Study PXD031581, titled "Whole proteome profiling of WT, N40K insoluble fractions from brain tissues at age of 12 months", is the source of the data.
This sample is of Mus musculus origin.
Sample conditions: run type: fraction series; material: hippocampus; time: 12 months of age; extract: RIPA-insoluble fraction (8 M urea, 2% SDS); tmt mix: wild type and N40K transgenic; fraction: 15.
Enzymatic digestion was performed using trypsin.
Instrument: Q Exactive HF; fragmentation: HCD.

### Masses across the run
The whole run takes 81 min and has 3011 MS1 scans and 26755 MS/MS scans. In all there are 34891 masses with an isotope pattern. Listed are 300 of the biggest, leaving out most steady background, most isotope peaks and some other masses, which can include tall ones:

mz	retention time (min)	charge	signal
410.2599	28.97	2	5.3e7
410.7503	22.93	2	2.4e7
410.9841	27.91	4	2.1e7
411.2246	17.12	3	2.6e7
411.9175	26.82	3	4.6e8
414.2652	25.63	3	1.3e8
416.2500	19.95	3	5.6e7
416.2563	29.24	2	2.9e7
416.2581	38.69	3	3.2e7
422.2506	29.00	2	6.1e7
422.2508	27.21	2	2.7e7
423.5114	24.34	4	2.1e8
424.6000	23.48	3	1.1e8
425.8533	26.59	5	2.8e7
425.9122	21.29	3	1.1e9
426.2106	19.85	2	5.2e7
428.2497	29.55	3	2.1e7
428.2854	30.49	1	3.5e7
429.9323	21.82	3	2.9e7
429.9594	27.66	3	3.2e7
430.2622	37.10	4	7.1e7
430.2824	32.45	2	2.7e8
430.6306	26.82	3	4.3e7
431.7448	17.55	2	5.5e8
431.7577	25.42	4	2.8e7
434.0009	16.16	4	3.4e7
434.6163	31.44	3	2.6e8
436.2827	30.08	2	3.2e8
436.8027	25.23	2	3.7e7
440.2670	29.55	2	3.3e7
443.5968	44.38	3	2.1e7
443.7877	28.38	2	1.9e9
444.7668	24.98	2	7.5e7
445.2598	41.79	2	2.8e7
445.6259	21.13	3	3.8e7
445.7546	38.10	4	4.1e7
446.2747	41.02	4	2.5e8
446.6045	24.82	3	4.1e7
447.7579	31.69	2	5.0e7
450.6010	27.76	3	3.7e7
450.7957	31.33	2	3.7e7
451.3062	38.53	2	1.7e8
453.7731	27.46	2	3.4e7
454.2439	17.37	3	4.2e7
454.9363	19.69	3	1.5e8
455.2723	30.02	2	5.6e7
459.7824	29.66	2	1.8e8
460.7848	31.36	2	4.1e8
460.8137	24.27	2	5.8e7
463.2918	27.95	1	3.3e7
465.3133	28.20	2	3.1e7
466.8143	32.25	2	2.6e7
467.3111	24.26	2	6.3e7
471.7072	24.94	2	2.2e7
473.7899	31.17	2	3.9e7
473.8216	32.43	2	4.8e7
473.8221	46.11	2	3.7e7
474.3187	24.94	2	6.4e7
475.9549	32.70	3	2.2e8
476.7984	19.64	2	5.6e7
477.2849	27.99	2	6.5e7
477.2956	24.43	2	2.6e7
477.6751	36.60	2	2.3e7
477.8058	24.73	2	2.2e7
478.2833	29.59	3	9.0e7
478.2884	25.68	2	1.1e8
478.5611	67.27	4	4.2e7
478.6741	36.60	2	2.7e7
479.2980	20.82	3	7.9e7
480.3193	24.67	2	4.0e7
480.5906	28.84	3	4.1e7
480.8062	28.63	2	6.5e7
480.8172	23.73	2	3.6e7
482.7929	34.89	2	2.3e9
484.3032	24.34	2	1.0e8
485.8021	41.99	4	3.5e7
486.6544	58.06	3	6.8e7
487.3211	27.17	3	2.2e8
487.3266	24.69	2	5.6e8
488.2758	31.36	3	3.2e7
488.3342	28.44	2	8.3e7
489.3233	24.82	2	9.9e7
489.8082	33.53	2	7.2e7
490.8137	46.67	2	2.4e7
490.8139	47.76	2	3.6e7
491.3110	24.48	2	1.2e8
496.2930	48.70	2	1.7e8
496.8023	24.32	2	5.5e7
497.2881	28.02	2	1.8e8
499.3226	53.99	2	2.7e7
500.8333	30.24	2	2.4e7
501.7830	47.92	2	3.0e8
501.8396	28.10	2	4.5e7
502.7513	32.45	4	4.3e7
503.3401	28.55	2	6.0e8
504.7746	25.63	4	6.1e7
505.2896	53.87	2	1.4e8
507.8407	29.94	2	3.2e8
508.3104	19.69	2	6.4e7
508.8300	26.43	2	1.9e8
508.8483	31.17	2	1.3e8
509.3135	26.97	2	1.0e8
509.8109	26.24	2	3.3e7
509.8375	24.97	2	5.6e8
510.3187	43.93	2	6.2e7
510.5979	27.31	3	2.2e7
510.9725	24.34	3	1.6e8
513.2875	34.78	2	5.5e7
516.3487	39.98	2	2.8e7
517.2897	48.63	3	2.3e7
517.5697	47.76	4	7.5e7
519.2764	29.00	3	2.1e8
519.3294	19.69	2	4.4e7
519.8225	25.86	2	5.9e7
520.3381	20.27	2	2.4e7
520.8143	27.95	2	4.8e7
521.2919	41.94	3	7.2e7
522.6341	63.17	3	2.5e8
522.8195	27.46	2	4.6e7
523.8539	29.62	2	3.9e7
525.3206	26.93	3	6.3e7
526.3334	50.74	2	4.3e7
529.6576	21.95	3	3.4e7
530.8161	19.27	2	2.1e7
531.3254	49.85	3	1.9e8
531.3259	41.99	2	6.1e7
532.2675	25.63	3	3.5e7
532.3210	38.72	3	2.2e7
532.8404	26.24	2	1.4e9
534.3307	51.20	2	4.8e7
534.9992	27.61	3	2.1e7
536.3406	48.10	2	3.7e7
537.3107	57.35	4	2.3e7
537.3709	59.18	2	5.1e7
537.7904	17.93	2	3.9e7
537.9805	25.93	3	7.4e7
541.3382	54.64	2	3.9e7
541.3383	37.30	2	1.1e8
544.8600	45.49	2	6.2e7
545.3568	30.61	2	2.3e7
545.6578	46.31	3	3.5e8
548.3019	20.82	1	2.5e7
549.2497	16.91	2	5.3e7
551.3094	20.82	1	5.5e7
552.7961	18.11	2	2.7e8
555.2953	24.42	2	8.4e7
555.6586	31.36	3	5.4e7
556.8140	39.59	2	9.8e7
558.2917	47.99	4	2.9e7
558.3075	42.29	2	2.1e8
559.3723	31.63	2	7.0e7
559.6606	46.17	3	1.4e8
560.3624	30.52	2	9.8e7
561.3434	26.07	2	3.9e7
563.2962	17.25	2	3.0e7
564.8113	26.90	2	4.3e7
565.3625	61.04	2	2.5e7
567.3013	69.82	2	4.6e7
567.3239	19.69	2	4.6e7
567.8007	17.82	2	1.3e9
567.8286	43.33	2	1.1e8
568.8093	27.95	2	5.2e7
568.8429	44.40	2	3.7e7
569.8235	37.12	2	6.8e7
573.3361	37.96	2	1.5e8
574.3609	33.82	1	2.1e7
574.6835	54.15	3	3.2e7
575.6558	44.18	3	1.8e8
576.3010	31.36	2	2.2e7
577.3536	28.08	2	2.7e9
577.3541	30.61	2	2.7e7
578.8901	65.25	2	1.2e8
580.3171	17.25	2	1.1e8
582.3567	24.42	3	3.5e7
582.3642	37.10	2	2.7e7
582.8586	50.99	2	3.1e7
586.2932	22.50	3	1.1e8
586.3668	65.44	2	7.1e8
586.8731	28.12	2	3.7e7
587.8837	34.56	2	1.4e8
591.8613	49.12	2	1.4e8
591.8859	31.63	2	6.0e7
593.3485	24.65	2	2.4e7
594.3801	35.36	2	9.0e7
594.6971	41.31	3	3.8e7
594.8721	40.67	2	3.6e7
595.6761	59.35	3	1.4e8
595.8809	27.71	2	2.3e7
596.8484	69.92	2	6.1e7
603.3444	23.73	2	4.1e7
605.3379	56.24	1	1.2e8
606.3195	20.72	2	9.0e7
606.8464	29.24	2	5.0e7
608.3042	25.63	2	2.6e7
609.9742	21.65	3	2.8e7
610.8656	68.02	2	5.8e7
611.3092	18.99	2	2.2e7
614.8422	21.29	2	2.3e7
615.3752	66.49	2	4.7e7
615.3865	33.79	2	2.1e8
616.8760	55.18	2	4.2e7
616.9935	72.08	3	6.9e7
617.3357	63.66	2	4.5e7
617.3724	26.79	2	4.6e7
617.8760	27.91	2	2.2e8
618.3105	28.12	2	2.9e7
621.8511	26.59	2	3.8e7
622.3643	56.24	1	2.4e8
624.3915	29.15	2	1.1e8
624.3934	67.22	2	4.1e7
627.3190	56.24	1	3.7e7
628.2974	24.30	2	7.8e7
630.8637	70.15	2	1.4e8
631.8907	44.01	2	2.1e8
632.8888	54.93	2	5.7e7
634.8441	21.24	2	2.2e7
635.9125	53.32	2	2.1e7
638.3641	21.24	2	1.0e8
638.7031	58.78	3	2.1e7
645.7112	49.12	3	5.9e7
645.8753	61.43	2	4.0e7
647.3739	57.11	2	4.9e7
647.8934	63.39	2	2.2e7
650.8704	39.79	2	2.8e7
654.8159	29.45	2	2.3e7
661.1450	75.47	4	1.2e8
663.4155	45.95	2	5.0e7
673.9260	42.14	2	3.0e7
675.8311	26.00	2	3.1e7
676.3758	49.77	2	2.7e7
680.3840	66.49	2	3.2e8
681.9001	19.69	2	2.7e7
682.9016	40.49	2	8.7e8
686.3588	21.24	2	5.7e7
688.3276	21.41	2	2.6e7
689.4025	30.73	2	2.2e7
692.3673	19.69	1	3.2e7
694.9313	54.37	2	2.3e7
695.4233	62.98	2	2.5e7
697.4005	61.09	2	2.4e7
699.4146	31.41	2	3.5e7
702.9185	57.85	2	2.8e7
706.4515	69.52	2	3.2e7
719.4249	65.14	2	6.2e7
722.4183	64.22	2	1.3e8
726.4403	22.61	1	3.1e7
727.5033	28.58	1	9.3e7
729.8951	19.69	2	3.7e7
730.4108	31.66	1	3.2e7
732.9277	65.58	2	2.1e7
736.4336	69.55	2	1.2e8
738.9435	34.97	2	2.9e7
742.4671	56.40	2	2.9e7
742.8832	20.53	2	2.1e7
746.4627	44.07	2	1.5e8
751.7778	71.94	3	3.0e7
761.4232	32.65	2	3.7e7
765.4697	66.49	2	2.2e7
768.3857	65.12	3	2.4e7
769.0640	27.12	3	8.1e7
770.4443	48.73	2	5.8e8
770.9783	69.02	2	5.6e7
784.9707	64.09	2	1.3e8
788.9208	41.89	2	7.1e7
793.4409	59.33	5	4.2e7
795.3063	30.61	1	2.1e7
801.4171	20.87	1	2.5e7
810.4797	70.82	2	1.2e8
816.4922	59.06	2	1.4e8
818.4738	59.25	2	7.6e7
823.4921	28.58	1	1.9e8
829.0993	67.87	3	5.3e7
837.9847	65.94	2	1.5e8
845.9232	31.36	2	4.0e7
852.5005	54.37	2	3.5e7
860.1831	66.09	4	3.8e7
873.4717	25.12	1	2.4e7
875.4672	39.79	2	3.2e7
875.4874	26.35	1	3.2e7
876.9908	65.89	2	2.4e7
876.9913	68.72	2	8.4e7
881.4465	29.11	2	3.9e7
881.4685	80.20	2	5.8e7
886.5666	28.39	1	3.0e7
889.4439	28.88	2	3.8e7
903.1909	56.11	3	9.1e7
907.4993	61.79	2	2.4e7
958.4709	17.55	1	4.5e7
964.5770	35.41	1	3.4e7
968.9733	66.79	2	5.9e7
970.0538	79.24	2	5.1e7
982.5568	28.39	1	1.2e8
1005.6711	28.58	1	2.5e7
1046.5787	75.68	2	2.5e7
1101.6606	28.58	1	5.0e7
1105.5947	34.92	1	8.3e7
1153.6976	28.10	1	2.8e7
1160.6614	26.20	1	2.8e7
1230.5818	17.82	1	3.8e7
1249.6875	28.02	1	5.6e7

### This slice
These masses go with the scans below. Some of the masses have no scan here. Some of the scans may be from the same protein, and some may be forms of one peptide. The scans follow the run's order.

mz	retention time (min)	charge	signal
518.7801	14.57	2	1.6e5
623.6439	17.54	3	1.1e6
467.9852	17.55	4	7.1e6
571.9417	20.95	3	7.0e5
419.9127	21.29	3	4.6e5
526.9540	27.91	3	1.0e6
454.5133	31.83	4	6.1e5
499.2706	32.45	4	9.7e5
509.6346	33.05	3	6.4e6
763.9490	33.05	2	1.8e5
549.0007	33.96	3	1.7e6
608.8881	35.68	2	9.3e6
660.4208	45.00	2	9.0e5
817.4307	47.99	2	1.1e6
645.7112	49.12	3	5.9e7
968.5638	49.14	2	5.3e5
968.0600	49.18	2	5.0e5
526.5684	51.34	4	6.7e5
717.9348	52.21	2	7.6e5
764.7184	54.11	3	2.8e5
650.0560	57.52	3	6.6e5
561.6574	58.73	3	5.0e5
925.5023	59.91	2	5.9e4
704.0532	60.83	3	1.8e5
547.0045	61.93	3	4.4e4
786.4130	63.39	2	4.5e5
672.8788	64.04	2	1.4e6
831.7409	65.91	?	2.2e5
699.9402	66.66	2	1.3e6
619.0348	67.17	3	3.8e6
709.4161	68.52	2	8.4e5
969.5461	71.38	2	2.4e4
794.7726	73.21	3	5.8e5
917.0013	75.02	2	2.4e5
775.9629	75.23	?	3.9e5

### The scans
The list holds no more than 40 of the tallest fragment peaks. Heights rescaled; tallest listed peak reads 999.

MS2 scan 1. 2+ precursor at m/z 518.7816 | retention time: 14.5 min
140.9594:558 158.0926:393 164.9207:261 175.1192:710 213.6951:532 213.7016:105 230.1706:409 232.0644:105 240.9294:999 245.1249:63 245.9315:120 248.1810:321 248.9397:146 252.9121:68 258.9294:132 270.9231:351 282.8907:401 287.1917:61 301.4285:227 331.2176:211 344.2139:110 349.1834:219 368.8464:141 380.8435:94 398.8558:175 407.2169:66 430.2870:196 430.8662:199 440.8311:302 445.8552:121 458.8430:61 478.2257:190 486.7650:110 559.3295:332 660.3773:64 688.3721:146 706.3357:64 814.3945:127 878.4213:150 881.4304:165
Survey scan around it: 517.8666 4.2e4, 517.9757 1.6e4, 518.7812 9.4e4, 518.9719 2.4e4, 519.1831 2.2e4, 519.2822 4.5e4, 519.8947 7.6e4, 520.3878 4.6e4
Interpretation: [TMT6plex]-TVEESSR, very likely
Protein: MAGUK p55 subfamily member 2 (Mpp2, Q9WV34)
Ions assigned: {"y_1": 175.1192, "cleaved tag": 230.1706, "y_1-17": 158.0926, "b_3": 559.3295, "y_3": 349.1834, "b_1": 331.2176, "b_2": 430.2870, "y_4": 478.2257, "b_4": 688.3721, "a_4": 660.3773, "y_6": 706.3357, "y_2-17": 245.1249}

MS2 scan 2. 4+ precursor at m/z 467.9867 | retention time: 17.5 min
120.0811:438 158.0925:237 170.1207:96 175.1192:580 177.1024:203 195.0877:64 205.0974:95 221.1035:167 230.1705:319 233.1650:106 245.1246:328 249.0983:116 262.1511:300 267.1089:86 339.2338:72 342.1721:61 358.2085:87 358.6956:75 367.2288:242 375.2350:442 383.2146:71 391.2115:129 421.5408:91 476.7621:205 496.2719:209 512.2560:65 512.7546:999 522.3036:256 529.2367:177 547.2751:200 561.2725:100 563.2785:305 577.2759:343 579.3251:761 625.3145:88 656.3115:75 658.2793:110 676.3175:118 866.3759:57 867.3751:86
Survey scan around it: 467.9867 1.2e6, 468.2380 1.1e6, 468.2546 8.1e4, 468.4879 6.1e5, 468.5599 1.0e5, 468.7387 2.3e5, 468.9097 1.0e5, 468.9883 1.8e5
Interpretation: [TMT6plex]-HEERQDEHGFISR, near certain
Protein: Alpha-crystallin B chain (Cryab, P23927)
Ions assigned: {"b_6^2": 512.7546, "y_5": 579.3251, "y_1": 175.1192, "y_3": 375.2350, "immonium F": 120.0811, "b_7^2": 577.2759, "y_2-17": 245.1246, "cleaved tag": 230.1705, "y_2": 262.1511, "y_4": 522.3036, "b_1": 367.2288, "y_1-17": 158.0925, "b_2": 496.2719, "internal GF-28": 177.1024, "internal ERQD": 529.2367, "b_4^2": 391.2115, "internal EH-18": 249.0983, "internal GF": 205.0974, "b_3": 625.3145, "y_3-17": 358.2085, "internal EH": 267.1089, "y_6^2": 358.6956, "a_1": 339.2338, "internal HG": 195.0877, "b_6^3": 342.1721}
Probable second peptide in the scan: [TMT6plex]-MADEAGSEAHR (3+), giving y_3 383.2146, y_4 512.2560, b_3 547.2751, y_6 656.3115, b_4 676.3175

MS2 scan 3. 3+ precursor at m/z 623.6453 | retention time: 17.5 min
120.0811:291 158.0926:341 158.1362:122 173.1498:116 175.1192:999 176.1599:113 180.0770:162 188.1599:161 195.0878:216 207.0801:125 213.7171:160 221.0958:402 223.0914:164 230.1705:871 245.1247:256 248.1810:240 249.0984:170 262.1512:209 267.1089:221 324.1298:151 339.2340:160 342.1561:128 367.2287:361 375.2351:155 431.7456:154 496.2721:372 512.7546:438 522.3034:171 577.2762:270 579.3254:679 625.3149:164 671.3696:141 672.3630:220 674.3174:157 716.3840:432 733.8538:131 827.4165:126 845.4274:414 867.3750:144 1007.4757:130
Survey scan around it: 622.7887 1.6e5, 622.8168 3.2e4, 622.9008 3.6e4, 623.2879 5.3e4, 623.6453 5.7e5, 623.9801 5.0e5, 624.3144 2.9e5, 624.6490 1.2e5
Same neutral mass as scan 2, in a different charge state and at about the same time. The peaks in common include that scan's b_3, b_6^2, b_7^2, y_1, y_2, y_3, y_4 and y_5.
Interpretation: [TMT6plex]-HEERQDEHGFISR, near certain
Protein: Alpha-crystallin B chain (Cryab, P23927)
Ions assigned: {"y_1": 175.1192, "cleaved tag": 230.1705, "y_5": 579.3254, "b_6^2": 512.7546, "y_6": 716.3840, "y_7": 845.4274, "b_2": 496.2721, "b_1": 367.2287, "y_1-17": 158.0926, "immonium F": 120.0811, "b_7^2": 577.2762, "y_2-17": 245.1247, "internal EH": 267.1089, "internal HG": 195.0878, "y_2": 262.1512, "y_4": 522.3034, "internal EH-18": 249.0984, "b_3": 625.3149, "a_1": 339.2340, "b_9^2": 674.3174, "y_3": 375.2351, "internal EHG": 324.1298, "b_6-17": 1007.4757, "internal HGF": 342.1561, "y_7-18": 827.4165}

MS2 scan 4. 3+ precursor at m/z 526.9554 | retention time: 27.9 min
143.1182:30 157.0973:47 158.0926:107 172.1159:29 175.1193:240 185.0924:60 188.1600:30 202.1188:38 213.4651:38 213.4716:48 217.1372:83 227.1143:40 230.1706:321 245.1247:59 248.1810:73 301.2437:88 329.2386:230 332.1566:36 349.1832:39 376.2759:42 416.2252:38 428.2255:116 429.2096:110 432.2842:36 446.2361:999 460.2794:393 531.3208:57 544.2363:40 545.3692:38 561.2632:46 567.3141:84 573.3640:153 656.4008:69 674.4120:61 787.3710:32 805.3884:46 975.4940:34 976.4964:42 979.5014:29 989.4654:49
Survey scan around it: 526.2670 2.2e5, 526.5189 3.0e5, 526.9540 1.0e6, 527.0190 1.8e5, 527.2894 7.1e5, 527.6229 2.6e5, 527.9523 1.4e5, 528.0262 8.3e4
Interpretation: [TMT6plex]-VMITTSRDPSSR, near certain
Protein: U3 small nucleolar ribonucleoprotein protein IMP4 (Imp4, Q8VHZ7)
Ions assigned: {"y_4": 446.2361, "b_2": 460.2794, "cleaved tag": 230.1706, "y_1": 175.1193, "b_1": 329.2386, "b_3": 573.3640, "y_4-18": 428.2255, "y_4-17": 429.2096, "y_1-17": 158.0926, "a_1": 301.2437, "b_8^2": 567.3141, "b_4-18": 656.4008, "b_4": 674.4120, "internal PS": 185.0924, "y_2-17": 245.1247, "y_9-17": 989.4654, "internal PS-28": 157.0973, "y_5": 561.2632, "y_5-17": 544.2363, "y_3": 349.1832, "a_3": 545.3692, "y_3-17": 332.1566, "a_2": 432.2842, "y_7-17": 787.3710}

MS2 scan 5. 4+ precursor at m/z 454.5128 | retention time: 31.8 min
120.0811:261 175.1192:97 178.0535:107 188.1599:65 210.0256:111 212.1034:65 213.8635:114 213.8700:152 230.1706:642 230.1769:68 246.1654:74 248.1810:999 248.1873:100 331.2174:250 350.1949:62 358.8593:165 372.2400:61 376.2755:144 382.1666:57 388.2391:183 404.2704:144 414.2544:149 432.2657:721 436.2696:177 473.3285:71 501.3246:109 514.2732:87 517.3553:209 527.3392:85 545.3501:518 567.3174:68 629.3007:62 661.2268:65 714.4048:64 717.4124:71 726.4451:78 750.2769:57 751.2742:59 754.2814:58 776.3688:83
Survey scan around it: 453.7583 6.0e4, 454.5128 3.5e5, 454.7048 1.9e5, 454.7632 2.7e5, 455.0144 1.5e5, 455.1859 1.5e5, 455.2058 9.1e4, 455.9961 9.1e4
Interpretation: [TMT6plex]-TTLHFDQPNRK[TMT6plex], near certain
Protein: RAB11-binding protein RELCH (Relch, Q148V7)
Ions assigned: {"b_2": 432.2657, "cleaved tag": 230.1706, "b_3": 545.3501, "immonium F": 120.0811, "b_1": 331.2174, "a_3": 517.3553, "y_5^2": 436.2696, "b_2-18": 414.2544, "y_1": 376.2755, "a_2": 404.2704, "b_3-18": 527.3392, "y_4-17": 726.4451, "y_7^2": 567.3174, "internal PN": 212.1034, "y_4^2": 372.2400}

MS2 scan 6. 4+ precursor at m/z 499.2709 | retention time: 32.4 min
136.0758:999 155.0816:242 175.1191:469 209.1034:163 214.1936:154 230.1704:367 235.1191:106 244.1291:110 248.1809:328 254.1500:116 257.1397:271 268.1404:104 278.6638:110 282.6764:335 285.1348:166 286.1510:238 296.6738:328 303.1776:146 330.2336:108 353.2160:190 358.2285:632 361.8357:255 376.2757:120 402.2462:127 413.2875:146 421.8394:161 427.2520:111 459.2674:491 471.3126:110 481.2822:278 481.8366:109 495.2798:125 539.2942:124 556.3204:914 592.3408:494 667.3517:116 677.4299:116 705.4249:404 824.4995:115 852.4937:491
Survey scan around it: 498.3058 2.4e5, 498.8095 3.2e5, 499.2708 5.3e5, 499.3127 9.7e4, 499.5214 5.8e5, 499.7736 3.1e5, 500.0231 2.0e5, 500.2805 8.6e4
Interpretation: [TMT6plex]-QPHLFHAYSQPGVQR, near certain
Protein: BAG family molecular chaperone regulator 3 (Bag3, Q9JLV1)
Ions assigned: {"immonium Y": 136.0758, "y_5": 556.3204, "b_1": 358.2285, "b_3": 592.3408, "y_4": 459.2674, "b_5": 852.4937, "y_1": 175.1191, "b_4": 705.4249, "cleaved tag": 230.1704, "b_3^2": 296.6738, "internal FH-28": 257.1397, "internal PG": 155.0816, "y_2-17": 286.1510, "b_4^2": 353.2160, "internal FH": 285.1348, "internal HA": 209.1034, "y_2": 303.1776, "y_3": 402.2462, "b_6^2": 495.2798, "y_5-17": 539.2942, "y_6-17": 667.3517, "internal PGV": 254.1500, "a_4": 677.4299, "a_5": 824.4995, "y_5^2": 278.6638, "a_1": 330.2336, "internal PH": 235.1191}

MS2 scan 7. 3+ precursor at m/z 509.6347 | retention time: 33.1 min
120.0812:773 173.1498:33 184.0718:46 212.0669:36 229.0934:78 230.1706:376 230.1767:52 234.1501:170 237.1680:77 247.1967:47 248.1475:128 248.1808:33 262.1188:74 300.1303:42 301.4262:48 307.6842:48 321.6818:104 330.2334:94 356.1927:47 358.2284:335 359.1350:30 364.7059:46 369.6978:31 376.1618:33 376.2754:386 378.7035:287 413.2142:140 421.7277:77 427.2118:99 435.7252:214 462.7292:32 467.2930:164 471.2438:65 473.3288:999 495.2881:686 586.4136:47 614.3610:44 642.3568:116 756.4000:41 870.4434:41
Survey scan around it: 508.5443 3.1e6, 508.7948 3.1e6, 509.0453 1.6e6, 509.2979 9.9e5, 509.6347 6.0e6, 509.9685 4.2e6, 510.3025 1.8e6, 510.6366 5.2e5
Interpretation: [TMT6plex]-QHFNNALPK[TMT6plex], near certain
Protein: Serine/threonine-protein kinase DCLK2 (Dclk2, Q6PGN3)
Ions assigned: {"y_2": 473.3288, "immonium F": 120.0812, "b_2": 495.2881, "y_1": 376.2754, "cleaved tag": 230.1706, "b_1": 358.2284, "b_4^2": 378.7035, "b_5^2": 435.7252, "a_2": 467.2930, "internal NNAL": 413.2142, "b_2^2": 248.1475, "b_3": 642.3568, "b_3^2": 321.6818, "b_5-17^2": 427.2118, "a_1": 330.2334, "internal NN": 229.0934, "y_2^2": 237.1680, "internal FN": 262.1188, "b_6^2": 471.2438, "y_3": 586.4136, "a_3": 614.3610, "internal NNA": 300.1303, "b_4": 756.4000, "b_5": 870.4434, "internal FNN": 376.1618, "b_6-17^2": 462.7292, "b_4-18^2": 369.6978}

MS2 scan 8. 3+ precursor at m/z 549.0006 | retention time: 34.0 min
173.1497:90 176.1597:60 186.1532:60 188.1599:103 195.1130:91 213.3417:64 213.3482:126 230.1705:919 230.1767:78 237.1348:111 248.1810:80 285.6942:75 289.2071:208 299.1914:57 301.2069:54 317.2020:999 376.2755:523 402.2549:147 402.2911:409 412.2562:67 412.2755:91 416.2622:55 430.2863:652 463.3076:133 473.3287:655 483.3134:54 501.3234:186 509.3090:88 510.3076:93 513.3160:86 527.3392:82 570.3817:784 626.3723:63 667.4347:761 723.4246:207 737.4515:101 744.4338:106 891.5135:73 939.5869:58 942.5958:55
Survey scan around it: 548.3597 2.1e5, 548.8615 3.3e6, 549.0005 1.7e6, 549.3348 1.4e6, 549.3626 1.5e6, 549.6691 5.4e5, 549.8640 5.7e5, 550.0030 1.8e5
Interpretation: [TMT6plex]-ATVPRPAPYSK[TMT6plex], near certain
Protein: Rab3 GTPase-activating protein catalytic subunit (Rab3gap1, Q80UJ7)
Ions assigned: {"cleaved tag": 230.1705, "a_3": 473.3287, "y_1": 376.2755, "y_4": 723.4246, "b_3": 501.3234, "b_2": 402.2549, "y_2": 463.3076, "b_5-17": 737.4515, "y_6": 891.5135, "y_3": 626.3723, "b_3-18": 483.3134, "b_1": 301.2069}

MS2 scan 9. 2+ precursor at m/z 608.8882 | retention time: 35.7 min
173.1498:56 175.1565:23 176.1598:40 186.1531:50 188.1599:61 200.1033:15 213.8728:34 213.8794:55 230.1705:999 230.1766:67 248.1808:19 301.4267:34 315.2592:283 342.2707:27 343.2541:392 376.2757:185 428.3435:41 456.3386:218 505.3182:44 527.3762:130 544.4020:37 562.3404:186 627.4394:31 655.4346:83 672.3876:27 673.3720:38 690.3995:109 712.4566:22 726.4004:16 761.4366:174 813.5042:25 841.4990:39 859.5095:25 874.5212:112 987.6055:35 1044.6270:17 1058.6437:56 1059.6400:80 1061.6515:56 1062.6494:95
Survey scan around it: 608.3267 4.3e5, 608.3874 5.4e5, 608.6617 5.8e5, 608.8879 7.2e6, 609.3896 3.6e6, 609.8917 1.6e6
Interpretation: [TMT6plex]-IIAQGEK[TMT6plex], near certain
Protein: cAMP-dependent protein kinase type II-alpha regulatory subunit (Prkar2a, P12367)
Ions assigned: {"cleaved tag": 230.1705, "b_1": 343.2541, "a_1": 315.2592, "b_2": 456.3386, "y_3": 562.3404, "y_1": 376.2757, "y_5": 761.4366, "b_3": 527.3762, "y_6": 874.5212, "y_4": 690.3995, "b_4": 655.4346, "y_2": 505.3182, "a_2": 428.3435, "b_6": 841.4990, "y_4-17": 673.3720, "a_4": 627.4394, "y_4-18": 672.3876, "a_6": 813.5042, "b_5": 712.4566, "internal AQ": 200.1033}

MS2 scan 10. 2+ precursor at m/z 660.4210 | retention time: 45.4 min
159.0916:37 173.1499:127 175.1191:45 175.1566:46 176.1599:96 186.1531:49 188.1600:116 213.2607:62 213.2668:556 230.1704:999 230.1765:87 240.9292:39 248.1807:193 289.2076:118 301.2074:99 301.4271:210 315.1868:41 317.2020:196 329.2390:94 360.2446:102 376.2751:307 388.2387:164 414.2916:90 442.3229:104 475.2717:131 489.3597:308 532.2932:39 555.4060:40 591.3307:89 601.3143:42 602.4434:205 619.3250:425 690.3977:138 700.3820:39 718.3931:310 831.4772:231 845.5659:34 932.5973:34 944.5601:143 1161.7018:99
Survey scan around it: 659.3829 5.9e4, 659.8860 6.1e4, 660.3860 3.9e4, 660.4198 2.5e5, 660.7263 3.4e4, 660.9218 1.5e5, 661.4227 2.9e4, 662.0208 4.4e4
Interpretation: [TMT6plex]-SASGSVILK[TMT6plex], near certain
Protein: MAGUK p55 subfamily member 2 (Mpp2, Q9WV34)
Ions assigned: {"cleaved tag": 230.1704, "b_5": 619.3250, "b_6": 718.3931, "y_2": 489.3597, "y_1": 376.2751, "b_7": 831.4772, "y_3": 602.4434, "b_1": 317.2020, "b_2": 388.2387, "b_8": 944.5601, "a_6": 690.3977, "b_3": 475.2717, "a_1": 289.2076, "a_2": 360.2446, "a_5": 591.3307, "b_5-18": 601.3143, "b_4": 532.2932, "b_6-18": 700.3820, "y_7": 932.5973, "y_6": 845.5659}

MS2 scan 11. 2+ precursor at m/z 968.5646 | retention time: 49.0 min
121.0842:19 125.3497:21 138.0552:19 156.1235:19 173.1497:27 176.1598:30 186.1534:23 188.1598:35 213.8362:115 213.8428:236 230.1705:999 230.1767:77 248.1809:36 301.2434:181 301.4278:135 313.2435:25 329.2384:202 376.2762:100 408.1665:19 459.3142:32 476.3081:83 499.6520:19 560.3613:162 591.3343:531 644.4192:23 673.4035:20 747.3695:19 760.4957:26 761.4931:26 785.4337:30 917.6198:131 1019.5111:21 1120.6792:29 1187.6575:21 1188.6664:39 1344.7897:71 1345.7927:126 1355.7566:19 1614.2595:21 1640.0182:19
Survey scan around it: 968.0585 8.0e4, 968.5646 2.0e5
Interpretation: [TMT6plex]-VFDPQSDK[TMT6plex]PSK[TMT6plex] isolated at M+1, near certain
Protein: Actin-related protein 2/3 complex subunit 3 (Arpc3, Q9JM76)
Ions assigned: {"cleaved tag": 230.1705, "b_3": 591.3343, "b_1": 329.2384, "a_1": 301.2434, "y_3": 560.3613, "y_4": 917.6198, "y_8 iso1": 1345.7927, "y_1": 376.2762, "b_2": 476.3081, "y_8": 1344.7897, "internal PQSDK[TMT6plex]": 785.4337}

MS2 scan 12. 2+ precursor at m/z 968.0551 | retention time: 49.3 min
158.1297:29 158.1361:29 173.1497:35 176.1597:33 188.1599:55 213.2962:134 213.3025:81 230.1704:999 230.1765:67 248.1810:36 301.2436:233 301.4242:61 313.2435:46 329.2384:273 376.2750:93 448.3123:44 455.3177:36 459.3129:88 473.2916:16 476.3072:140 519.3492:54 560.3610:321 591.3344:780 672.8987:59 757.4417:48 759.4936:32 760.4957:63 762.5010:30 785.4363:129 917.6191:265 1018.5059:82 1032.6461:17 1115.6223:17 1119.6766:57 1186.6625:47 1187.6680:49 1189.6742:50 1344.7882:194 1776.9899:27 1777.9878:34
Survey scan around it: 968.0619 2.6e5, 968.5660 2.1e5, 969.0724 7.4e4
Interpretation: [TMT6plex]-VFDPQSDK[TMT6plex]PSK[TMT6plex], very likely
Protein: Actin-related protein 2/3 complex subunit 3 (Arpc3, Q9JM76)
Ions assigned: {"cleaved tag": 230.1704, "b_3": 591.3344, "y_3": 560.3610, "b_1": 329.2384, "y_4": 917.6191, "a_1": 301.2436, "y_8": 1344.7882, "b_2": 476.3072, "internal PQSDK[TMT6plex]": 785.4363, "y_1": 376.2750, "b_7": 1018.5059, "y_8^2": 672.8987, "y_6": 1119.6766, "a_2": 448.3123, "internal K[TMT6plex]P": 455.3177, "y_5": 1032.6461, "internal DK[TMT6plex]": 473.2916}

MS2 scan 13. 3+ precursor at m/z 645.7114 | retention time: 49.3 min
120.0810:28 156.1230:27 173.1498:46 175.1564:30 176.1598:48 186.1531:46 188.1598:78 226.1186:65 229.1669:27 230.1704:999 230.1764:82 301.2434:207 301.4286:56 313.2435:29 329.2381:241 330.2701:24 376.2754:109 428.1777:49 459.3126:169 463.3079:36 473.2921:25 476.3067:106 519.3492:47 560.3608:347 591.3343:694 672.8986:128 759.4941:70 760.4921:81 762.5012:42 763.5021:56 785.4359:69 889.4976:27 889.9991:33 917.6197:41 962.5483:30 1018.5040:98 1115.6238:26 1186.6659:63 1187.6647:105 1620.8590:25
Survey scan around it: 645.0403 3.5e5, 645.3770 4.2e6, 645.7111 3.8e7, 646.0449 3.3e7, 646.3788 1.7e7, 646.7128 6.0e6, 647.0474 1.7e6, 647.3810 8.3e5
The same neutral mass as scan 12, at another charge and at about the same time. Recurring here: that scan's b_1, b_2, b_3, b_7, y_1, y_3, y_4 and y_8^2.
Interpretation: [TMT6plex]-VFDPQSDK[TMT6plex]PSK[TMT6plex], near certain
Protein: Actin-related protein 2/3 complex subunit 3 (Arpc3, Q9JM76)
Ions assigned: {"cleaved tag": 230.1704, "b_3": 591.3343, "y_3": 560.3608, "b_1": 329.2381, "a_1": 301.2434, "y_4^2": 459.3126, "y_8^2": 672.8986, "y_1": 376.2754, "b_2": 476.3067, "b_7": 1018.5040, "internal PQSDK[TMT6plex]": 785.4359, "internal PQ": 226.1186, "internal DPQS": 428.1777, "y_4": 917.6197, "y_2": 463.3079, "immonium F": 120.0810, "internal DK[TMT6plex]": 473.2921}

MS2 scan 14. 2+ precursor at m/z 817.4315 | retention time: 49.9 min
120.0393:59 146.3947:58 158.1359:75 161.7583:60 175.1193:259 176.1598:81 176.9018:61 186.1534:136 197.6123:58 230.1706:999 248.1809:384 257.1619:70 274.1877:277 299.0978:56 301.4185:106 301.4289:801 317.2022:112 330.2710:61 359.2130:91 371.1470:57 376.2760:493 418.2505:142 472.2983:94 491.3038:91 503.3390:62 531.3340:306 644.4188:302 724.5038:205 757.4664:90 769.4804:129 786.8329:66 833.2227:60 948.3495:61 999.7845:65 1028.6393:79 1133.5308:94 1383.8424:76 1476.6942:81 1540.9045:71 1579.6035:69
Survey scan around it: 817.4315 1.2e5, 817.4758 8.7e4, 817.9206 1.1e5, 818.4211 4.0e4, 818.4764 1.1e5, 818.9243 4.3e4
Interpretation: unknown

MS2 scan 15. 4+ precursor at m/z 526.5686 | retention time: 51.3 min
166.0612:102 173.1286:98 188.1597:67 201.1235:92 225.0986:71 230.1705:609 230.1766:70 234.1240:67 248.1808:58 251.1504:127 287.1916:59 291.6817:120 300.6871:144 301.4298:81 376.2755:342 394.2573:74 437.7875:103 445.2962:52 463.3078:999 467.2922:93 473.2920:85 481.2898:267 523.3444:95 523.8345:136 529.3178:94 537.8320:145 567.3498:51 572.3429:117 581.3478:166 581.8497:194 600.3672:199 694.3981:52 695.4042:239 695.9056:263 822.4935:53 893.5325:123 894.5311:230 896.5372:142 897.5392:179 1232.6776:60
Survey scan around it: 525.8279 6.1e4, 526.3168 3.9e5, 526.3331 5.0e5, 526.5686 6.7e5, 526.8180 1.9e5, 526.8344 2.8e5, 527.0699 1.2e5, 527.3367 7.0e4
Interpretation: [TMT6plex]-K[TMT6plex]AESSLSLDIHSK[TMT6plex] isolated at M+1, near certain
Protein: Signal-induced proliferation-associated 1-like protein 1 (Sipa1l1, Q8C0T5)
Ions assigned: {"y_2": 463.3078, "cleaved tag": 230.1705, "y_1": 376.2755, "b_5^2": 481.2898, "b_9^2 iso1": 695.9056, "b_9^2": 695.4042, "y_3": 600.3672, "b_7^2 iso1": 581.8497, "b_7^2": 581.3478, "b_6^2": 537.8320, "y_3^2": 300.6871, "internal IH": 251.1504, "y_3-18^2": 291.6817, "b_7-18^2": 572.3429, "internal SL-28": 173.1286, "b_6-17^2": 529.3178, "internal SL": 201.1235, "b_3^2": 394.2573, "internal HS": 225.0986, "y_2-18": 445.2962}

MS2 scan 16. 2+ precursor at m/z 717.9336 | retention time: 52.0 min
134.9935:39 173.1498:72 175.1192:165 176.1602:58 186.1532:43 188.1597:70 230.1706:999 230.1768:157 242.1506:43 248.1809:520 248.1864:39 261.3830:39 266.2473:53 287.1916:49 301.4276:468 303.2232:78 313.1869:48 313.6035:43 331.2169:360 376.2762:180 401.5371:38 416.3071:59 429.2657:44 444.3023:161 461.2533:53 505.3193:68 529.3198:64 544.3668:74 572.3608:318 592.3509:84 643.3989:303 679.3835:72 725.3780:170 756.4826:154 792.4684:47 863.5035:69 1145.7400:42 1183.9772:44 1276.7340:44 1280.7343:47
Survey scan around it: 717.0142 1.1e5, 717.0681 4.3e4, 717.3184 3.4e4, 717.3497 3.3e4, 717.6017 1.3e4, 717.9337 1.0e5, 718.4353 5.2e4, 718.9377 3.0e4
Interpretation: [TMT6plex]-TLQALSSEK[TMT6plex], near certain
Protein: Serine/threonine-protein kinase DCLK2 (Dclk2, Q6PGN3)
Ions assigned: {"cleaved tag": 230.1706, "b_1": 331.2169, "b_3": 572.3608, "b_4": 643.3989, "y_1": 376.2762, "b_2": 444.3023, "b_5": 756.4826, "y_3": 592.3509, "a_1": 303.2232, "a_3": 544.3668, "y_4": 679.3835, "y_6": 863.5035, "y_2": 505.3193, "a_2": 416.3071, "internal LQA": 313.1869, "y_5": 792.4684}

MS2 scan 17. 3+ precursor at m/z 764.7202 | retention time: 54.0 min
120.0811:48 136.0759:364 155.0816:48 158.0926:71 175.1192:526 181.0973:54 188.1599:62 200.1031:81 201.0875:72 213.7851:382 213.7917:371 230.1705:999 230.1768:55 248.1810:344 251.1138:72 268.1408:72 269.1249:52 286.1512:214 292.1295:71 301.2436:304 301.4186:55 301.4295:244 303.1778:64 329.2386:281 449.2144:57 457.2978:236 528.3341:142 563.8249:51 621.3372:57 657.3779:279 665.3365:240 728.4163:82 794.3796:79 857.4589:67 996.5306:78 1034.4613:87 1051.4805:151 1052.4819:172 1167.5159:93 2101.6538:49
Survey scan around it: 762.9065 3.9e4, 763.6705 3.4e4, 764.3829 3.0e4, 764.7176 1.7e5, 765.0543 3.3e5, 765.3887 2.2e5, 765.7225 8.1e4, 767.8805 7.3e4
Interpretation: [TMT6plex]-VQAEAERLDQEEAQYQR, near certain
Protein: Beclin-1 (Becn1, O88597)
Ions assigned: {"cleaved tag": 230.1705, "y_1": 175.1192, "immonium Y": 136.0759, "a_1": 301.2436, "b_1": 329.2386, "b_4": 657.3779, "y_5": 665.3365, "b_2": 457.2978, "y_2-17": 286.1512, "y_8 iso1": 1052.4819, "y_8": 1051.4805, "b_3": 528.3341, "y_8-17": 1034.4613, "b_5": 728.4163, "internal QA": 200.1031, "y_6": 794.3796, "b_7-17": 996.5306, "internal AE": 201.0875, "internal QY": 292.1295, "y_1-17": 158.0926, "b_6": 857.4589, "y_2": 303.1778, "y_3-17": 449.2144, "b_9^2": 621.3372, "b_8^2": 563.8249}

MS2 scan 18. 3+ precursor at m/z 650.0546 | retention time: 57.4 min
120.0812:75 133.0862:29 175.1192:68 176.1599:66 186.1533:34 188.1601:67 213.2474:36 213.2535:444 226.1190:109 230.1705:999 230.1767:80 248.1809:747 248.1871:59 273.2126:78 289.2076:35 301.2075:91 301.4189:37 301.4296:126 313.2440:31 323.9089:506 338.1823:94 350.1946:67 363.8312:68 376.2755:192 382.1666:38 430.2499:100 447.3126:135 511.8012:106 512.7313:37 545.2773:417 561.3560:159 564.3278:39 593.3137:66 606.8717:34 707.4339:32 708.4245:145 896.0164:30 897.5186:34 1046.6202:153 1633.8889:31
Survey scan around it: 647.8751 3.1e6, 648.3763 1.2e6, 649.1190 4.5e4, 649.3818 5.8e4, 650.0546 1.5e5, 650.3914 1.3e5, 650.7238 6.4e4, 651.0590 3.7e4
Interpretation: [TMT6plex]-AEDK[TMT6plex]PQLFNAK[TMT6plex], near certain
Protein: Protein FAM171B (Fam171b, Q14CH0)
Ions assigned: {"cleaved tag": 230.1705, "b_3": 545.2773, "y_1": 376.2755, "y_3": 561.3560, "y_7": 1046.6202, "y_4": 708.4245, "y_2": 447.3126, "b_2": 430.2499, "b_1": 301.2075, "a_1": 273.2126, "immonium F": 120.0812, "b_6^2": 564.3278}

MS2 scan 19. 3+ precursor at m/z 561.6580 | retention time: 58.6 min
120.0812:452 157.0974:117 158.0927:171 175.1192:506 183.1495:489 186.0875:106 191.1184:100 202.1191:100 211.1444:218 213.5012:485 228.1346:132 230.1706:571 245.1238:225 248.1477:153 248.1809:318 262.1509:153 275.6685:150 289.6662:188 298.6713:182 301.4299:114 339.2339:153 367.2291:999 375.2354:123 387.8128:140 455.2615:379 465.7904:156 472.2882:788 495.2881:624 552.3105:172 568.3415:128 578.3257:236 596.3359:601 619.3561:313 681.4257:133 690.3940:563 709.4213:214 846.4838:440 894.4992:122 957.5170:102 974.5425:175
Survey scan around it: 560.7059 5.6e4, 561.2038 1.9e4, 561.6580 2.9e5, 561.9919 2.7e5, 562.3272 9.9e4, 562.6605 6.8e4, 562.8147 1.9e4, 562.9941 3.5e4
Interpretation: [TMT6plex]-HQTLQGVAFPISR, near certain
Protein: Twinfilin-1 (Twf1, Q91YR1)
Ions assigned: {"b_1": 367.2291, "y_4": 472.2882, "b_2": 495.2881, "b_3": 596.3359, "cleaved tag": 230.1706, "y_6": 690.3940, "y_1": 175.1192, "internal PI-28": 183.1495, "immonium F": 120.0812, "y_8": 846.4838, "y_4-17": 455.2615, "y_5": 619.3561, "b_3-18": 578.3257, "y_2-17": 245.1238, "internal PI": 211.1444, "b_4": 709.4213, "b_3-18^2": 289.6662, "b_3^2": 298.6713, "y_9": 974.5425, "y_1-17": 158.0927, "b_2^2": 248.1477, "y_2": 262.1509, "a_1": 339.2339, "a_4": 681.4257, "y_4-17^2": 228.1346, "a_3": 568.3415, "y_3": 375.2354, "b_6": 894.4992, "internal GV": 157.0974, "internal QG": 186.0875, "y_9-17": 957.5170}

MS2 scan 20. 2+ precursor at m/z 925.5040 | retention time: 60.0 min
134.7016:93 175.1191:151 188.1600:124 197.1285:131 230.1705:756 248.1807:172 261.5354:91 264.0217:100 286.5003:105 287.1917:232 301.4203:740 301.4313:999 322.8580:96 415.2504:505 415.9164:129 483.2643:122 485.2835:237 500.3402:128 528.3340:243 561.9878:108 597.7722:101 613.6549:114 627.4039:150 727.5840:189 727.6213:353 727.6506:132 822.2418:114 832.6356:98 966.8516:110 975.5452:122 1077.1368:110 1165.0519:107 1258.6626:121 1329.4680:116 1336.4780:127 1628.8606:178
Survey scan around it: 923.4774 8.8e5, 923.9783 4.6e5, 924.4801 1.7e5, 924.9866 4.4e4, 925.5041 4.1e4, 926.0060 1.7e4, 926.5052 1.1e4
Interpretation: [TMT6plex]-GQLVYGQLM[Oxidation]EPVNR isolated at M+1, near certain
Protein: Protein FAM171B (Fam171b, Q14CH0)
Ions assigned: {"cleaved tag": 230.1705, "b_2": 415.2504, "b_3": 528.3340, "y_4": 485.2835, "b_1": 287.1917, "y_1": 175.1191, "b_4": 627.4039, "a_3": 500.3402, "b_7": 975.5452}

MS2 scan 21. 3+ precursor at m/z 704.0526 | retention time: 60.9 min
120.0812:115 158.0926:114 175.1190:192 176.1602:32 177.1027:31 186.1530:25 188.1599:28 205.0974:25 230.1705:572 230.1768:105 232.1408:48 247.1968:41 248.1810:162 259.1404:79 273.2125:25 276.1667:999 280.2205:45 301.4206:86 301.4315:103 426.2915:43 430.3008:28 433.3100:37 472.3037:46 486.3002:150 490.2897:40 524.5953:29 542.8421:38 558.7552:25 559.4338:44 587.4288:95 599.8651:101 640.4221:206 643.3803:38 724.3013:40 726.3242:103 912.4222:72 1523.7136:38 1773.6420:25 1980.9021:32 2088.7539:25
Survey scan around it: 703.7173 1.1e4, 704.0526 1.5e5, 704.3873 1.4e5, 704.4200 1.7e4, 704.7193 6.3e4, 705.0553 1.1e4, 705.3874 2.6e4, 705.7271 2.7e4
Interpretation: [TMT6plex]-K[TMT6plex]PEGTINSVGFMDTR, near certain
Protein: Signal-induced proliferation-associated 1-like protein 1 (Sipa1l1, Q8C0T5)
Ions assigned: {"y_2": 276.1667, "cleaved tag": 230.1705, "y_1": 175.1190, "b_5^2": 486.3002, "immonium F": 120.0812, "y_1-17": 158.0926, "y_6": 726.3242, "b_7^2": 599.8651, "b_1": 587.4288, "y_2-17": 259.1404, "y_8": 912.4222, "a_1": 559.4338, "b_6^2": 542.8421, "b_8^2": 643.3803, "y_14": 1523.7136, "internal GF-28": 177.1027, "internal GF": 205.0974}

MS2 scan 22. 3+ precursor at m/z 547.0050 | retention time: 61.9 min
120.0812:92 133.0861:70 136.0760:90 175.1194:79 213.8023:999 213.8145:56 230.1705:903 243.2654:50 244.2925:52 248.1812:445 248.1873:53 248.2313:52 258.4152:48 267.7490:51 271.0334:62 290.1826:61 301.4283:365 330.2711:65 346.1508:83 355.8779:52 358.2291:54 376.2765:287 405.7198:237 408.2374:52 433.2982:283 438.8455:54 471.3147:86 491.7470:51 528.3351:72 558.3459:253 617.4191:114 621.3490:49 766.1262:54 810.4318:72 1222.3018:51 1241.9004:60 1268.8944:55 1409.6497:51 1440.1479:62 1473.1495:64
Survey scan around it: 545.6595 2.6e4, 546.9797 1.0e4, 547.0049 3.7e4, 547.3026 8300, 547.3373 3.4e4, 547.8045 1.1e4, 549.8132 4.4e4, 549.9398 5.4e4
Interpretation: [TMT6plex]-QISHDLVAIGK[TMT6plex], near certain
Protein: BCLAF1 and THRAP3 family member 3 (Bclaf3, A2AG58)
Ions assigned: {"cleaved tag": 230.1705, "y_1": 376.2765, "y_2": 433.2982, "b_3": 558.3459, "b_5^2": 405.7198, "y_4": 617.4191, "b_2": 471.3147, "b_5": 810.4318, "b_1": 358.2291}

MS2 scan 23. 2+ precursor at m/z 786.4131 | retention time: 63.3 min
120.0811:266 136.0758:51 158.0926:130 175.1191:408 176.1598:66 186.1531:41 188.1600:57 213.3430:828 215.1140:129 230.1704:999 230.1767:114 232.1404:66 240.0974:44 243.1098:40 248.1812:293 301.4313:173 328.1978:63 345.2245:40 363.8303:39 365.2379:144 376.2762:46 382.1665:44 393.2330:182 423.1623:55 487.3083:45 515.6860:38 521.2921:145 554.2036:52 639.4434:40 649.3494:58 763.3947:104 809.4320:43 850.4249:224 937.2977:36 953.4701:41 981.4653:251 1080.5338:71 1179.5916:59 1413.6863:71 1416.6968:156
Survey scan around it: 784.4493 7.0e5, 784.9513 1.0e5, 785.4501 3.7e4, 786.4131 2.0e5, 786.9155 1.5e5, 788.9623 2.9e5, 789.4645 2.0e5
Interpretation: [TMT6plex]-YQQNSMVFLGR, near certain
Protein: Two pore calcium channel protein 1 (Tpcn1, Q9EQJ0)
Ions assigned: {"cleaved tag": 230.1704, "y_1": 175.1191, "immonium F": 120.0811, "b_6": 981.4653, "b_5": 850.4249, "b_1": 393.2330, "b_2": 521.2921, "a_1": 365.2379, "y_1-17": 158.0926, "y_2-17": 215.1140, "b_4": 763.3947, "b_7": 1080.5338, "y_2": 232.1404, "y_3-17": 328.1978, "y_10": 1179.5916, "b_3": 649.3494, "immonium Y": 136.0758, "y_7": 809.4320, "a_6": 953.4701, "y_3": 345.2245, "internal QN": 243.1098}

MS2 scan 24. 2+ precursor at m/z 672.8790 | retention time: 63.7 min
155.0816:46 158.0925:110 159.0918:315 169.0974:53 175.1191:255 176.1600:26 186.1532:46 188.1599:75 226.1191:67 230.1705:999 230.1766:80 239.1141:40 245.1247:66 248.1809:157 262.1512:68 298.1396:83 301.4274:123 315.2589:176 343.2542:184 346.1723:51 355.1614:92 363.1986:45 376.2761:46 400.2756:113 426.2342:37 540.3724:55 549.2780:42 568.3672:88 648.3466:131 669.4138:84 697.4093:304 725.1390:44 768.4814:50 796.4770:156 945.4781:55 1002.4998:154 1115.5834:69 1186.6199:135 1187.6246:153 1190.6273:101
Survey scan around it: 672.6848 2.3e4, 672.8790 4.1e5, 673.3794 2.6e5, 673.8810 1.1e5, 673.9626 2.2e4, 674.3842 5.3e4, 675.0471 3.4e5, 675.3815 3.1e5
Interpretation: [TMT6plex]-LGPAEVWTSR, near certain
Protein: Nonsense-mediated mRNA decay factor SMG7 (Smg7, Q5RJH6)
Ions assigned: {"cleaved tag": 230.1705, "immonium W": 159.0918, "b_5": 697.4093, "y_1": 175.1191, "b_1": 343.2542, "a_1": 315.2589, "b_6": 796.4770, "y_9": 1002.4998, "y_5": 648.3466, "b_2": 400.2756, "y_1-17": 158.0925, "internal GPAE": 355.1614, "b_4": 568.3672, "a_5": 669.4138, "internal PAE": 298.1396, "y_2": 262.1512, "internal GPA": 226.1191, "y_2-17": 245.1247, "a_4": 540.3724, "y_8": 945.4781, "internal PA": 169.0974, "y_3-17": 346.1723, "a_6": 768.4814, "internal GP": 155.0816, "y_3": 363.1986, "y_4": 549.2780}

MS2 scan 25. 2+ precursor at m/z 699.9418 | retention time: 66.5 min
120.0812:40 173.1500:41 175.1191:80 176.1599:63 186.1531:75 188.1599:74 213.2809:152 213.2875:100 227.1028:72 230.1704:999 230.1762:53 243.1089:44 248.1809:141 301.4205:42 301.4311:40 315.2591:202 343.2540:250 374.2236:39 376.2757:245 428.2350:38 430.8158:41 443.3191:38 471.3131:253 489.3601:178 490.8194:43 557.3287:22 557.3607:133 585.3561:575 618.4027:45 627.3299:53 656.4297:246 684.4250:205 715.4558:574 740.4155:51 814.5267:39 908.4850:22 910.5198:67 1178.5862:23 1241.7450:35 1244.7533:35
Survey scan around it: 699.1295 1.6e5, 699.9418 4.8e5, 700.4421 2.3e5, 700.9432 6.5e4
Interpretation: [TMT6plex]-LQNVPELK[TMT6plex], near certain
Protein: TBC1 domain family member 17 (Tbc1d17, Q8BYH7)
Ions assigned: {"cleaved tag": 230.1704, "b_3": 585.3561, "y_4": 715.4558, "b_2": 471.3131, "b_1": 343.2540, "a_4": 656.4297, "y_1": 376.2757, "b_4": 684.4250, "a_1": 315.2591, "y_2": 489.3601, "a_3": 557.3607, "internal PE": 227.1028, "b_6": 910.5198, "y_3": 618.4027, "internal QN": 243.1089, "y_5": 814.5267, "a_2": 443.3191}

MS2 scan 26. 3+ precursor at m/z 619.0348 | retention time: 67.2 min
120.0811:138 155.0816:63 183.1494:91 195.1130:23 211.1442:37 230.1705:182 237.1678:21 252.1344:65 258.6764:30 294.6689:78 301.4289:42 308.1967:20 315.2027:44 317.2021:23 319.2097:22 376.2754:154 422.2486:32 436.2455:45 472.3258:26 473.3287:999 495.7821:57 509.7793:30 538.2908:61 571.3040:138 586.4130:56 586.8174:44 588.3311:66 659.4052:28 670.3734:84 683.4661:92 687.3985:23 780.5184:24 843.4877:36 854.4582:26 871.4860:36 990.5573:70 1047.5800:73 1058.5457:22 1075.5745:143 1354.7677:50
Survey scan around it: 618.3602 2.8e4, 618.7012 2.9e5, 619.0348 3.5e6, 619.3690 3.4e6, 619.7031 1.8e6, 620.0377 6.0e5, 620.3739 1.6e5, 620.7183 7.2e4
Interpretation: [TMT6plex]-SRDVPSFGPPIPK[TMT6plex], near certain
Protein: Signal-induced proliferation-associated 1-like protein 1 (Sipa1l1, Q8C0T5)
Ions assigned: {"y_2": 473.3287, "cleaved tag": 230.1705, "y_1": 376.2754, "b_8": 1075.5745, "b_3-17": 571.3040, "immonium F": 120.0811, "y_4": 683.4661, "internal PI-28": 183.1494, "b_4-17": 670.3734, "b_3^2": 294.6689, "a_8": 1047.5800, "b_3": 588.3311, "internal GPP": 252.1344, "internal GP": 155.0816, "b_8^2": 538.2908, "y_3": 586.4130, "b_6^2": 436.2455, "b_9^2": 586.8174, "internal PI": 211.1442, "a_6": 843.4877, "b_6": 871.4860, "b_7^2": 509.7793, "a_4": 659.4052, "b_6-17": 854.4582, "y_5": 780.5184, "internal PP": 195.1130, "b_4": 687.3985, "b_1": 317.2021, "b_8-17": 1058.5457, "y_2^2": 237.1678, "internal PPI": 308.1967}

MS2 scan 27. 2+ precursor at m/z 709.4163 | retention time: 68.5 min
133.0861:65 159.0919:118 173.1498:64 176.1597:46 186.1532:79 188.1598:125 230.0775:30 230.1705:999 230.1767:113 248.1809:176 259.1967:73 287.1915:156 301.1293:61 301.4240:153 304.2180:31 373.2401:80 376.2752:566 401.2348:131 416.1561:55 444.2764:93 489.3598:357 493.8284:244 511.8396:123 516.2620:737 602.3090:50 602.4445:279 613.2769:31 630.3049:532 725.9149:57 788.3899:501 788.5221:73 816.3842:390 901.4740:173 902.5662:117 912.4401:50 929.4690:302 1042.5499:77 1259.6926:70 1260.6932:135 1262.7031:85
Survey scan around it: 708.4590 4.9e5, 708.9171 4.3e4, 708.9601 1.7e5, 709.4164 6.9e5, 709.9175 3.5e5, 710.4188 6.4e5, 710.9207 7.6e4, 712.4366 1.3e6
Interpretation: [TMT6plex]-GNDNWLIK[TMT6plex], near certain
Protein: Phosphatidylinositol 4-kinase type 2-alpha (Pi4k2a, Q2TBE6)
Ions assigned: {"cleaved tag": 230.1705, "b_3": 516.2620, "y_1": 376.2752, "b_4": 630.3049, "a_5": 788.3899, "b_5": 816.3842, "y_2": 489.3598, "b_6": 929.4690, "y_3": 602.4445, "a_6": 901.4740, "b_1": 287.1915, "b_2": 401.2348, "immonium W": 159.0919, "y_5": 902.5662, "a_2": 373.2401, "b_7": 1042.5499, "y_4": 788.5221, "a_1": 259.1967, "internal NW": 301.1293, "internal DNW": 416.1561, "a_4": 602.3090, "b_6-17": 912.4401, "b_4-17": 613.2769, "internal ND": 230.0775}

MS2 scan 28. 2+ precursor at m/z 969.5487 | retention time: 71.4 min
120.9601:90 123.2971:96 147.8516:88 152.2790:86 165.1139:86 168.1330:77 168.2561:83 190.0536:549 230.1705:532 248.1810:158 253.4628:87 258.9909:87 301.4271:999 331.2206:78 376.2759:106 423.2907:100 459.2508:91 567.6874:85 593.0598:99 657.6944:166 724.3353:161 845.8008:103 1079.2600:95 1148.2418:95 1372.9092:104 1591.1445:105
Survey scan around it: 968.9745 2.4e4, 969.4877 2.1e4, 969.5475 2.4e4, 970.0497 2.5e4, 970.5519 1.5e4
Interpretation: unidentified

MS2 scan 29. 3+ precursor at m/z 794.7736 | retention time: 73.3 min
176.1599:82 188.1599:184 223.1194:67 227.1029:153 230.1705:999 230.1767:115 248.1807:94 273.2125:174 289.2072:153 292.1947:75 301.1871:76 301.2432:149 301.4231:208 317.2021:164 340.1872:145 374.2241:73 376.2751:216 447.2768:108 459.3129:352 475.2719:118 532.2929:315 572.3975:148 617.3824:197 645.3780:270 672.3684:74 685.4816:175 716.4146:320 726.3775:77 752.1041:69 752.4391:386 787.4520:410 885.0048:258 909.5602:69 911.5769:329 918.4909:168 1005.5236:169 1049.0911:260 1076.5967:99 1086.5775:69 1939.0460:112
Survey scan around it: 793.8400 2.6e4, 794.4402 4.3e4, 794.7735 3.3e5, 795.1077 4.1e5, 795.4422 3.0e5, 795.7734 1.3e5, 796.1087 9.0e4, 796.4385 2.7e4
Interpretation: [TMT6plex]-SGTGIAAMSVM[Oxidation]RPELIM[Oxidation]K[TMT6plex], near certain
Protein: V-type proton ATPase 16 kDa proteolipid subunit c (Atp6v0c, P63082)
Ions assigned: {"cleaved tag": 230.1705, "b_7": 787.4520, "y_2-64": 459.3129, "y_6-64": 911.5769, "b_6": 716.4146, "b_4": 532.2929, "b_5": 645.3780, "y_1": 376.2751, "a_5": 617.3824, "y_4-64": 685.4816, "b_9": 1005.5236, "b_8": 918.4909, "b_1": 317.2021, "a_1": 289.2072, "y_3-64": 572.3975, "internal PEL": 340.1872, "b_3": 475.2719, "a_3": 447.2768, "b_2": 374.2241, "b_10-18": 1086.5775}

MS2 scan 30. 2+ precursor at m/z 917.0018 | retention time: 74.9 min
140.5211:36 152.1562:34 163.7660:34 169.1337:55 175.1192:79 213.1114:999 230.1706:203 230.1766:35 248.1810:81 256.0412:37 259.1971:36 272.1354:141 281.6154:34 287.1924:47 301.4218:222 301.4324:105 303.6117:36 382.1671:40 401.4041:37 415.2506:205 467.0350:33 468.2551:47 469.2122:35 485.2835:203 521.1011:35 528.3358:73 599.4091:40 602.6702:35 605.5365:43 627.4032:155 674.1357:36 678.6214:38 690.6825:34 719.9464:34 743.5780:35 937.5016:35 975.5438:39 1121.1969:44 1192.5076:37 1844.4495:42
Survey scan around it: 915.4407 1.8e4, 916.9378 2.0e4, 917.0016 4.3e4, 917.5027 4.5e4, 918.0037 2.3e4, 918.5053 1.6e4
Interpretation: [TMT6plex]-GQLVYGQLMEPVNR, near certain
Protein: Protein FAM171B (Fam171b, Q14CH0)
Ions assigned: {"b_2": 415.2506, "y_4": 485.2835, "cleaved tag": 230.1706, "b_4": 627.4032, "y_2-17": 272.1354, "y_1": 175.1192, "b_3": 528.3358, "b_1": 287.1924, "y_4-17": 468.2551, "a_4": 599.4091, "b_7": 975.5438, "a_1": 259.1971}

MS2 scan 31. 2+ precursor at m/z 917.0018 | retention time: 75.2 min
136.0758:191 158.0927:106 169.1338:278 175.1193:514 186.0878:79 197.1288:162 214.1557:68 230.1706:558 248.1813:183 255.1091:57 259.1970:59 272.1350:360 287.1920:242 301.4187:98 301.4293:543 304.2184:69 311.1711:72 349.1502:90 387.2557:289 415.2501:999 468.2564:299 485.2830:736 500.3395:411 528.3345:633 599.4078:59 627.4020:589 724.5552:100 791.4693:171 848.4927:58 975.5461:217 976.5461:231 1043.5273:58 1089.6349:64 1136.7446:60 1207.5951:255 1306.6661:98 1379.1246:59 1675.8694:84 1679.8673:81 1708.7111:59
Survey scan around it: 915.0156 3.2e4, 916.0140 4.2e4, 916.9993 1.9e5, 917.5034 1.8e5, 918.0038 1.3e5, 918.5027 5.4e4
The same precursor as scan 30 and at about the same time. The peaks in common include scan 30's b_1, b_2, b_3, b_4, b_7, y_1 and y_4.
Interpretation: [TMT6plex]-GQLVYGQLMEPVNR, near certain
Protein: Protein FAM171B (Fam171b, Q14CH0)
Ions assigned: {"b_2": 415.2501, "y_4": 485.2830, "b_3": 528.3345, "b_4": 627.4020, "cleaved tag": 230.1706, "y_1": 175.1193, "a_3": 500.3395, "y_2-17": 272.1350, "y_4-17": 468.2564, "a_2": 387.2557, "internal PV-28": 169.1338, "b_1": 287.1920, "b_7 iso1": 976.5461, "b_7": 975.5461, "immonium Y": 136.0758, "internal PV": 197.1288, "y_1-17": 158.0927, "internal YGQ": 349.1502, "internal GQ": 186.0878, "internal PVN": 311.1711, "a_1": 259.1970, "a_4": 599.4078, "y_9": 1043.5273}

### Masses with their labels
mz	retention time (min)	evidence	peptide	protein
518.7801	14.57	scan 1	[TMT6plex]-TVEESSR	Mpp2
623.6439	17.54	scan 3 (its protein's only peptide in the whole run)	[TMT6plex]-HEERQDEHGFISR	Cryab (rests on one peptide)
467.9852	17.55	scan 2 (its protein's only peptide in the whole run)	[TMT6plex]-HEERQDEHGFISR	Cryab (rests on one peptide)
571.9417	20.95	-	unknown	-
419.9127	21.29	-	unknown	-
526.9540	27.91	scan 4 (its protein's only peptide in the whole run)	[TMT6plex]-VMITTSRDPSSR	Imp4 (rests on one peptide)
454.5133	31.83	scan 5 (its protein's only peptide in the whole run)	[TMT6plex]-TTLHFDQPNRK[TMT6plex]	Relch (rests on one peptide)
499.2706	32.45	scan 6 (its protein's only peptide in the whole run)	[TMT6plex]-QPHLFHAYSQPGVQR	Bag3 (rests on one peptide)
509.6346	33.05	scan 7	[TMT6plex]-QHFNNALPK[TMT6plex]	Dclk2
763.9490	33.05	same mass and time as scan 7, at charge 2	[TMT6plex]-QHFNNALPK[TMT6plex]	Dclk2
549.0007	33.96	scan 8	[TMT6plex]-ATVPRPAPYSK[TMT6plex]	Rab3gap1
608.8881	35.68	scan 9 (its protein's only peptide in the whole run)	[TMT6plex]-IIAQGEK[TMT6plex]	Prkar2a (rests on one peptide)
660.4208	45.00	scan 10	[TMT6plex]-SASGSVILK[TMT6plex]	Mpp2
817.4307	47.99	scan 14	unknown	-
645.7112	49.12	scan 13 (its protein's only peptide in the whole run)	[TMT6plex]-VFDPQSDK[TMT6plex]PSK[TMT6plex]	Arpc3 (rests on one peptide)
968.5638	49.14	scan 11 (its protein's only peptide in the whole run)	[TMT6plex]-VFDPQSDK[TMT6plex]PSK[TMT6plex] isolated at M+1	Arpc3 (rests on one peptide)
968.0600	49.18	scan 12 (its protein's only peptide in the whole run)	[TMT6plex]-VFDPQSDK[TMT6plex]PSK[TMT6plex]	Arpc3 (rests on one peptide)
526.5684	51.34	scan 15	[TMT6plex]-K[TMT6plex]AESSLSLDIHSK[TMT6plex] isolated at M+1	Sipa1l1
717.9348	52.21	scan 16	[TMT6plex]-TLQALSSEK[TMT6plex]	Dclk2
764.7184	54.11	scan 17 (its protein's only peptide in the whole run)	[TMT6plex]-VQAEAERLDQEEAQYQR	Becn1 (rests on one peptide)
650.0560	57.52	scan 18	[TMT6plex]-AEDK[TMT6plex]PQLFNAK[TMT6plex]	Fam171b
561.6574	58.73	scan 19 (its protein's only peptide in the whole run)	[TMT6plex]-HQTLQGVAFPISR	Twf1 (rests on one peptide)
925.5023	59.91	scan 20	[TMT6plex]-GQLVYGQLM[Oxidation]EPVNR isolated at M+1	Fam171b
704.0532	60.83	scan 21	[TMT6plex]-K[TMT6plex]PEGTINSVGFMDTR	Sipa1l1
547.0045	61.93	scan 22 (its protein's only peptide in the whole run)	[TMT6plex]-QISHDLVAIGK[TMT6plex]	Bclaf3 (rests on one peptide)
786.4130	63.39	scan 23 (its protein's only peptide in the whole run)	[TMT6plex]-YQQNSMVFLGR	Tpcn1 (rests on one peptide)
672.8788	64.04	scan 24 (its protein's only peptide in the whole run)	[TMT6plex]-LGPAEVWTSR	Smg7 (rests on one peptide)
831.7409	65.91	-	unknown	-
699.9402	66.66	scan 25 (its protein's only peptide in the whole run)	[TMT6plex]-LQNVPELK[TMT6plex]	Tbc1d17 (rests on one peptide)
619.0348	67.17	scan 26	[TMT6plex]-SRDVPSFGPPIPK[TMT6plex]	Sipa1l1
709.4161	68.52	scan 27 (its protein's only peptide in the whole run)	[TMT6plex]-GNDNWLIK[TMT6plex]	Pi4k2a (rests on one peptide)
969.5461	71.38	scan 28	unknown	-
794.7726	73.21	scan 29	[TMT6plex]-SGTGIAAMSVM[Oxidation]RPELIM[Oxidation]K[TMT6plex]	Atp6v0c
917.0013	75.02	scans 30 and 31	[TMT6plex]-GQLVYGQLMEPVNR	Fam171b
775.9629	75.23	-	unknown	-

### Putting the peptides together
- Scans 1 and 10: 2 peptides of MAGUK p55 subfamily member 2 (Mpp2, Q9WV34). These scans cover residues 206-214 and 501-507 of its 552 residues.
- Scans 7 and 16: 2 peptides of Serine/threonine-protein kinase DCLK2 (Dclk2, Q6PGN3). These scans cover residues 61-69 and 670-678 of its 756 residues.
- Scans 15, 21 and 26: 3 peptides of Signal-induced proliferation-associated 1-like protein 1 (Sipa1l1, Q8C0T5). These scans cover residues 758-770, 1366-1378 and 1468-1482 of its 1782 residues.
- Scans 18, 20, 30 and 31: 2 peptides of Protein FAM171B (Fam171b, Q14CH0). These scans cover residues 421-431 and 565-578 of its 825 residues.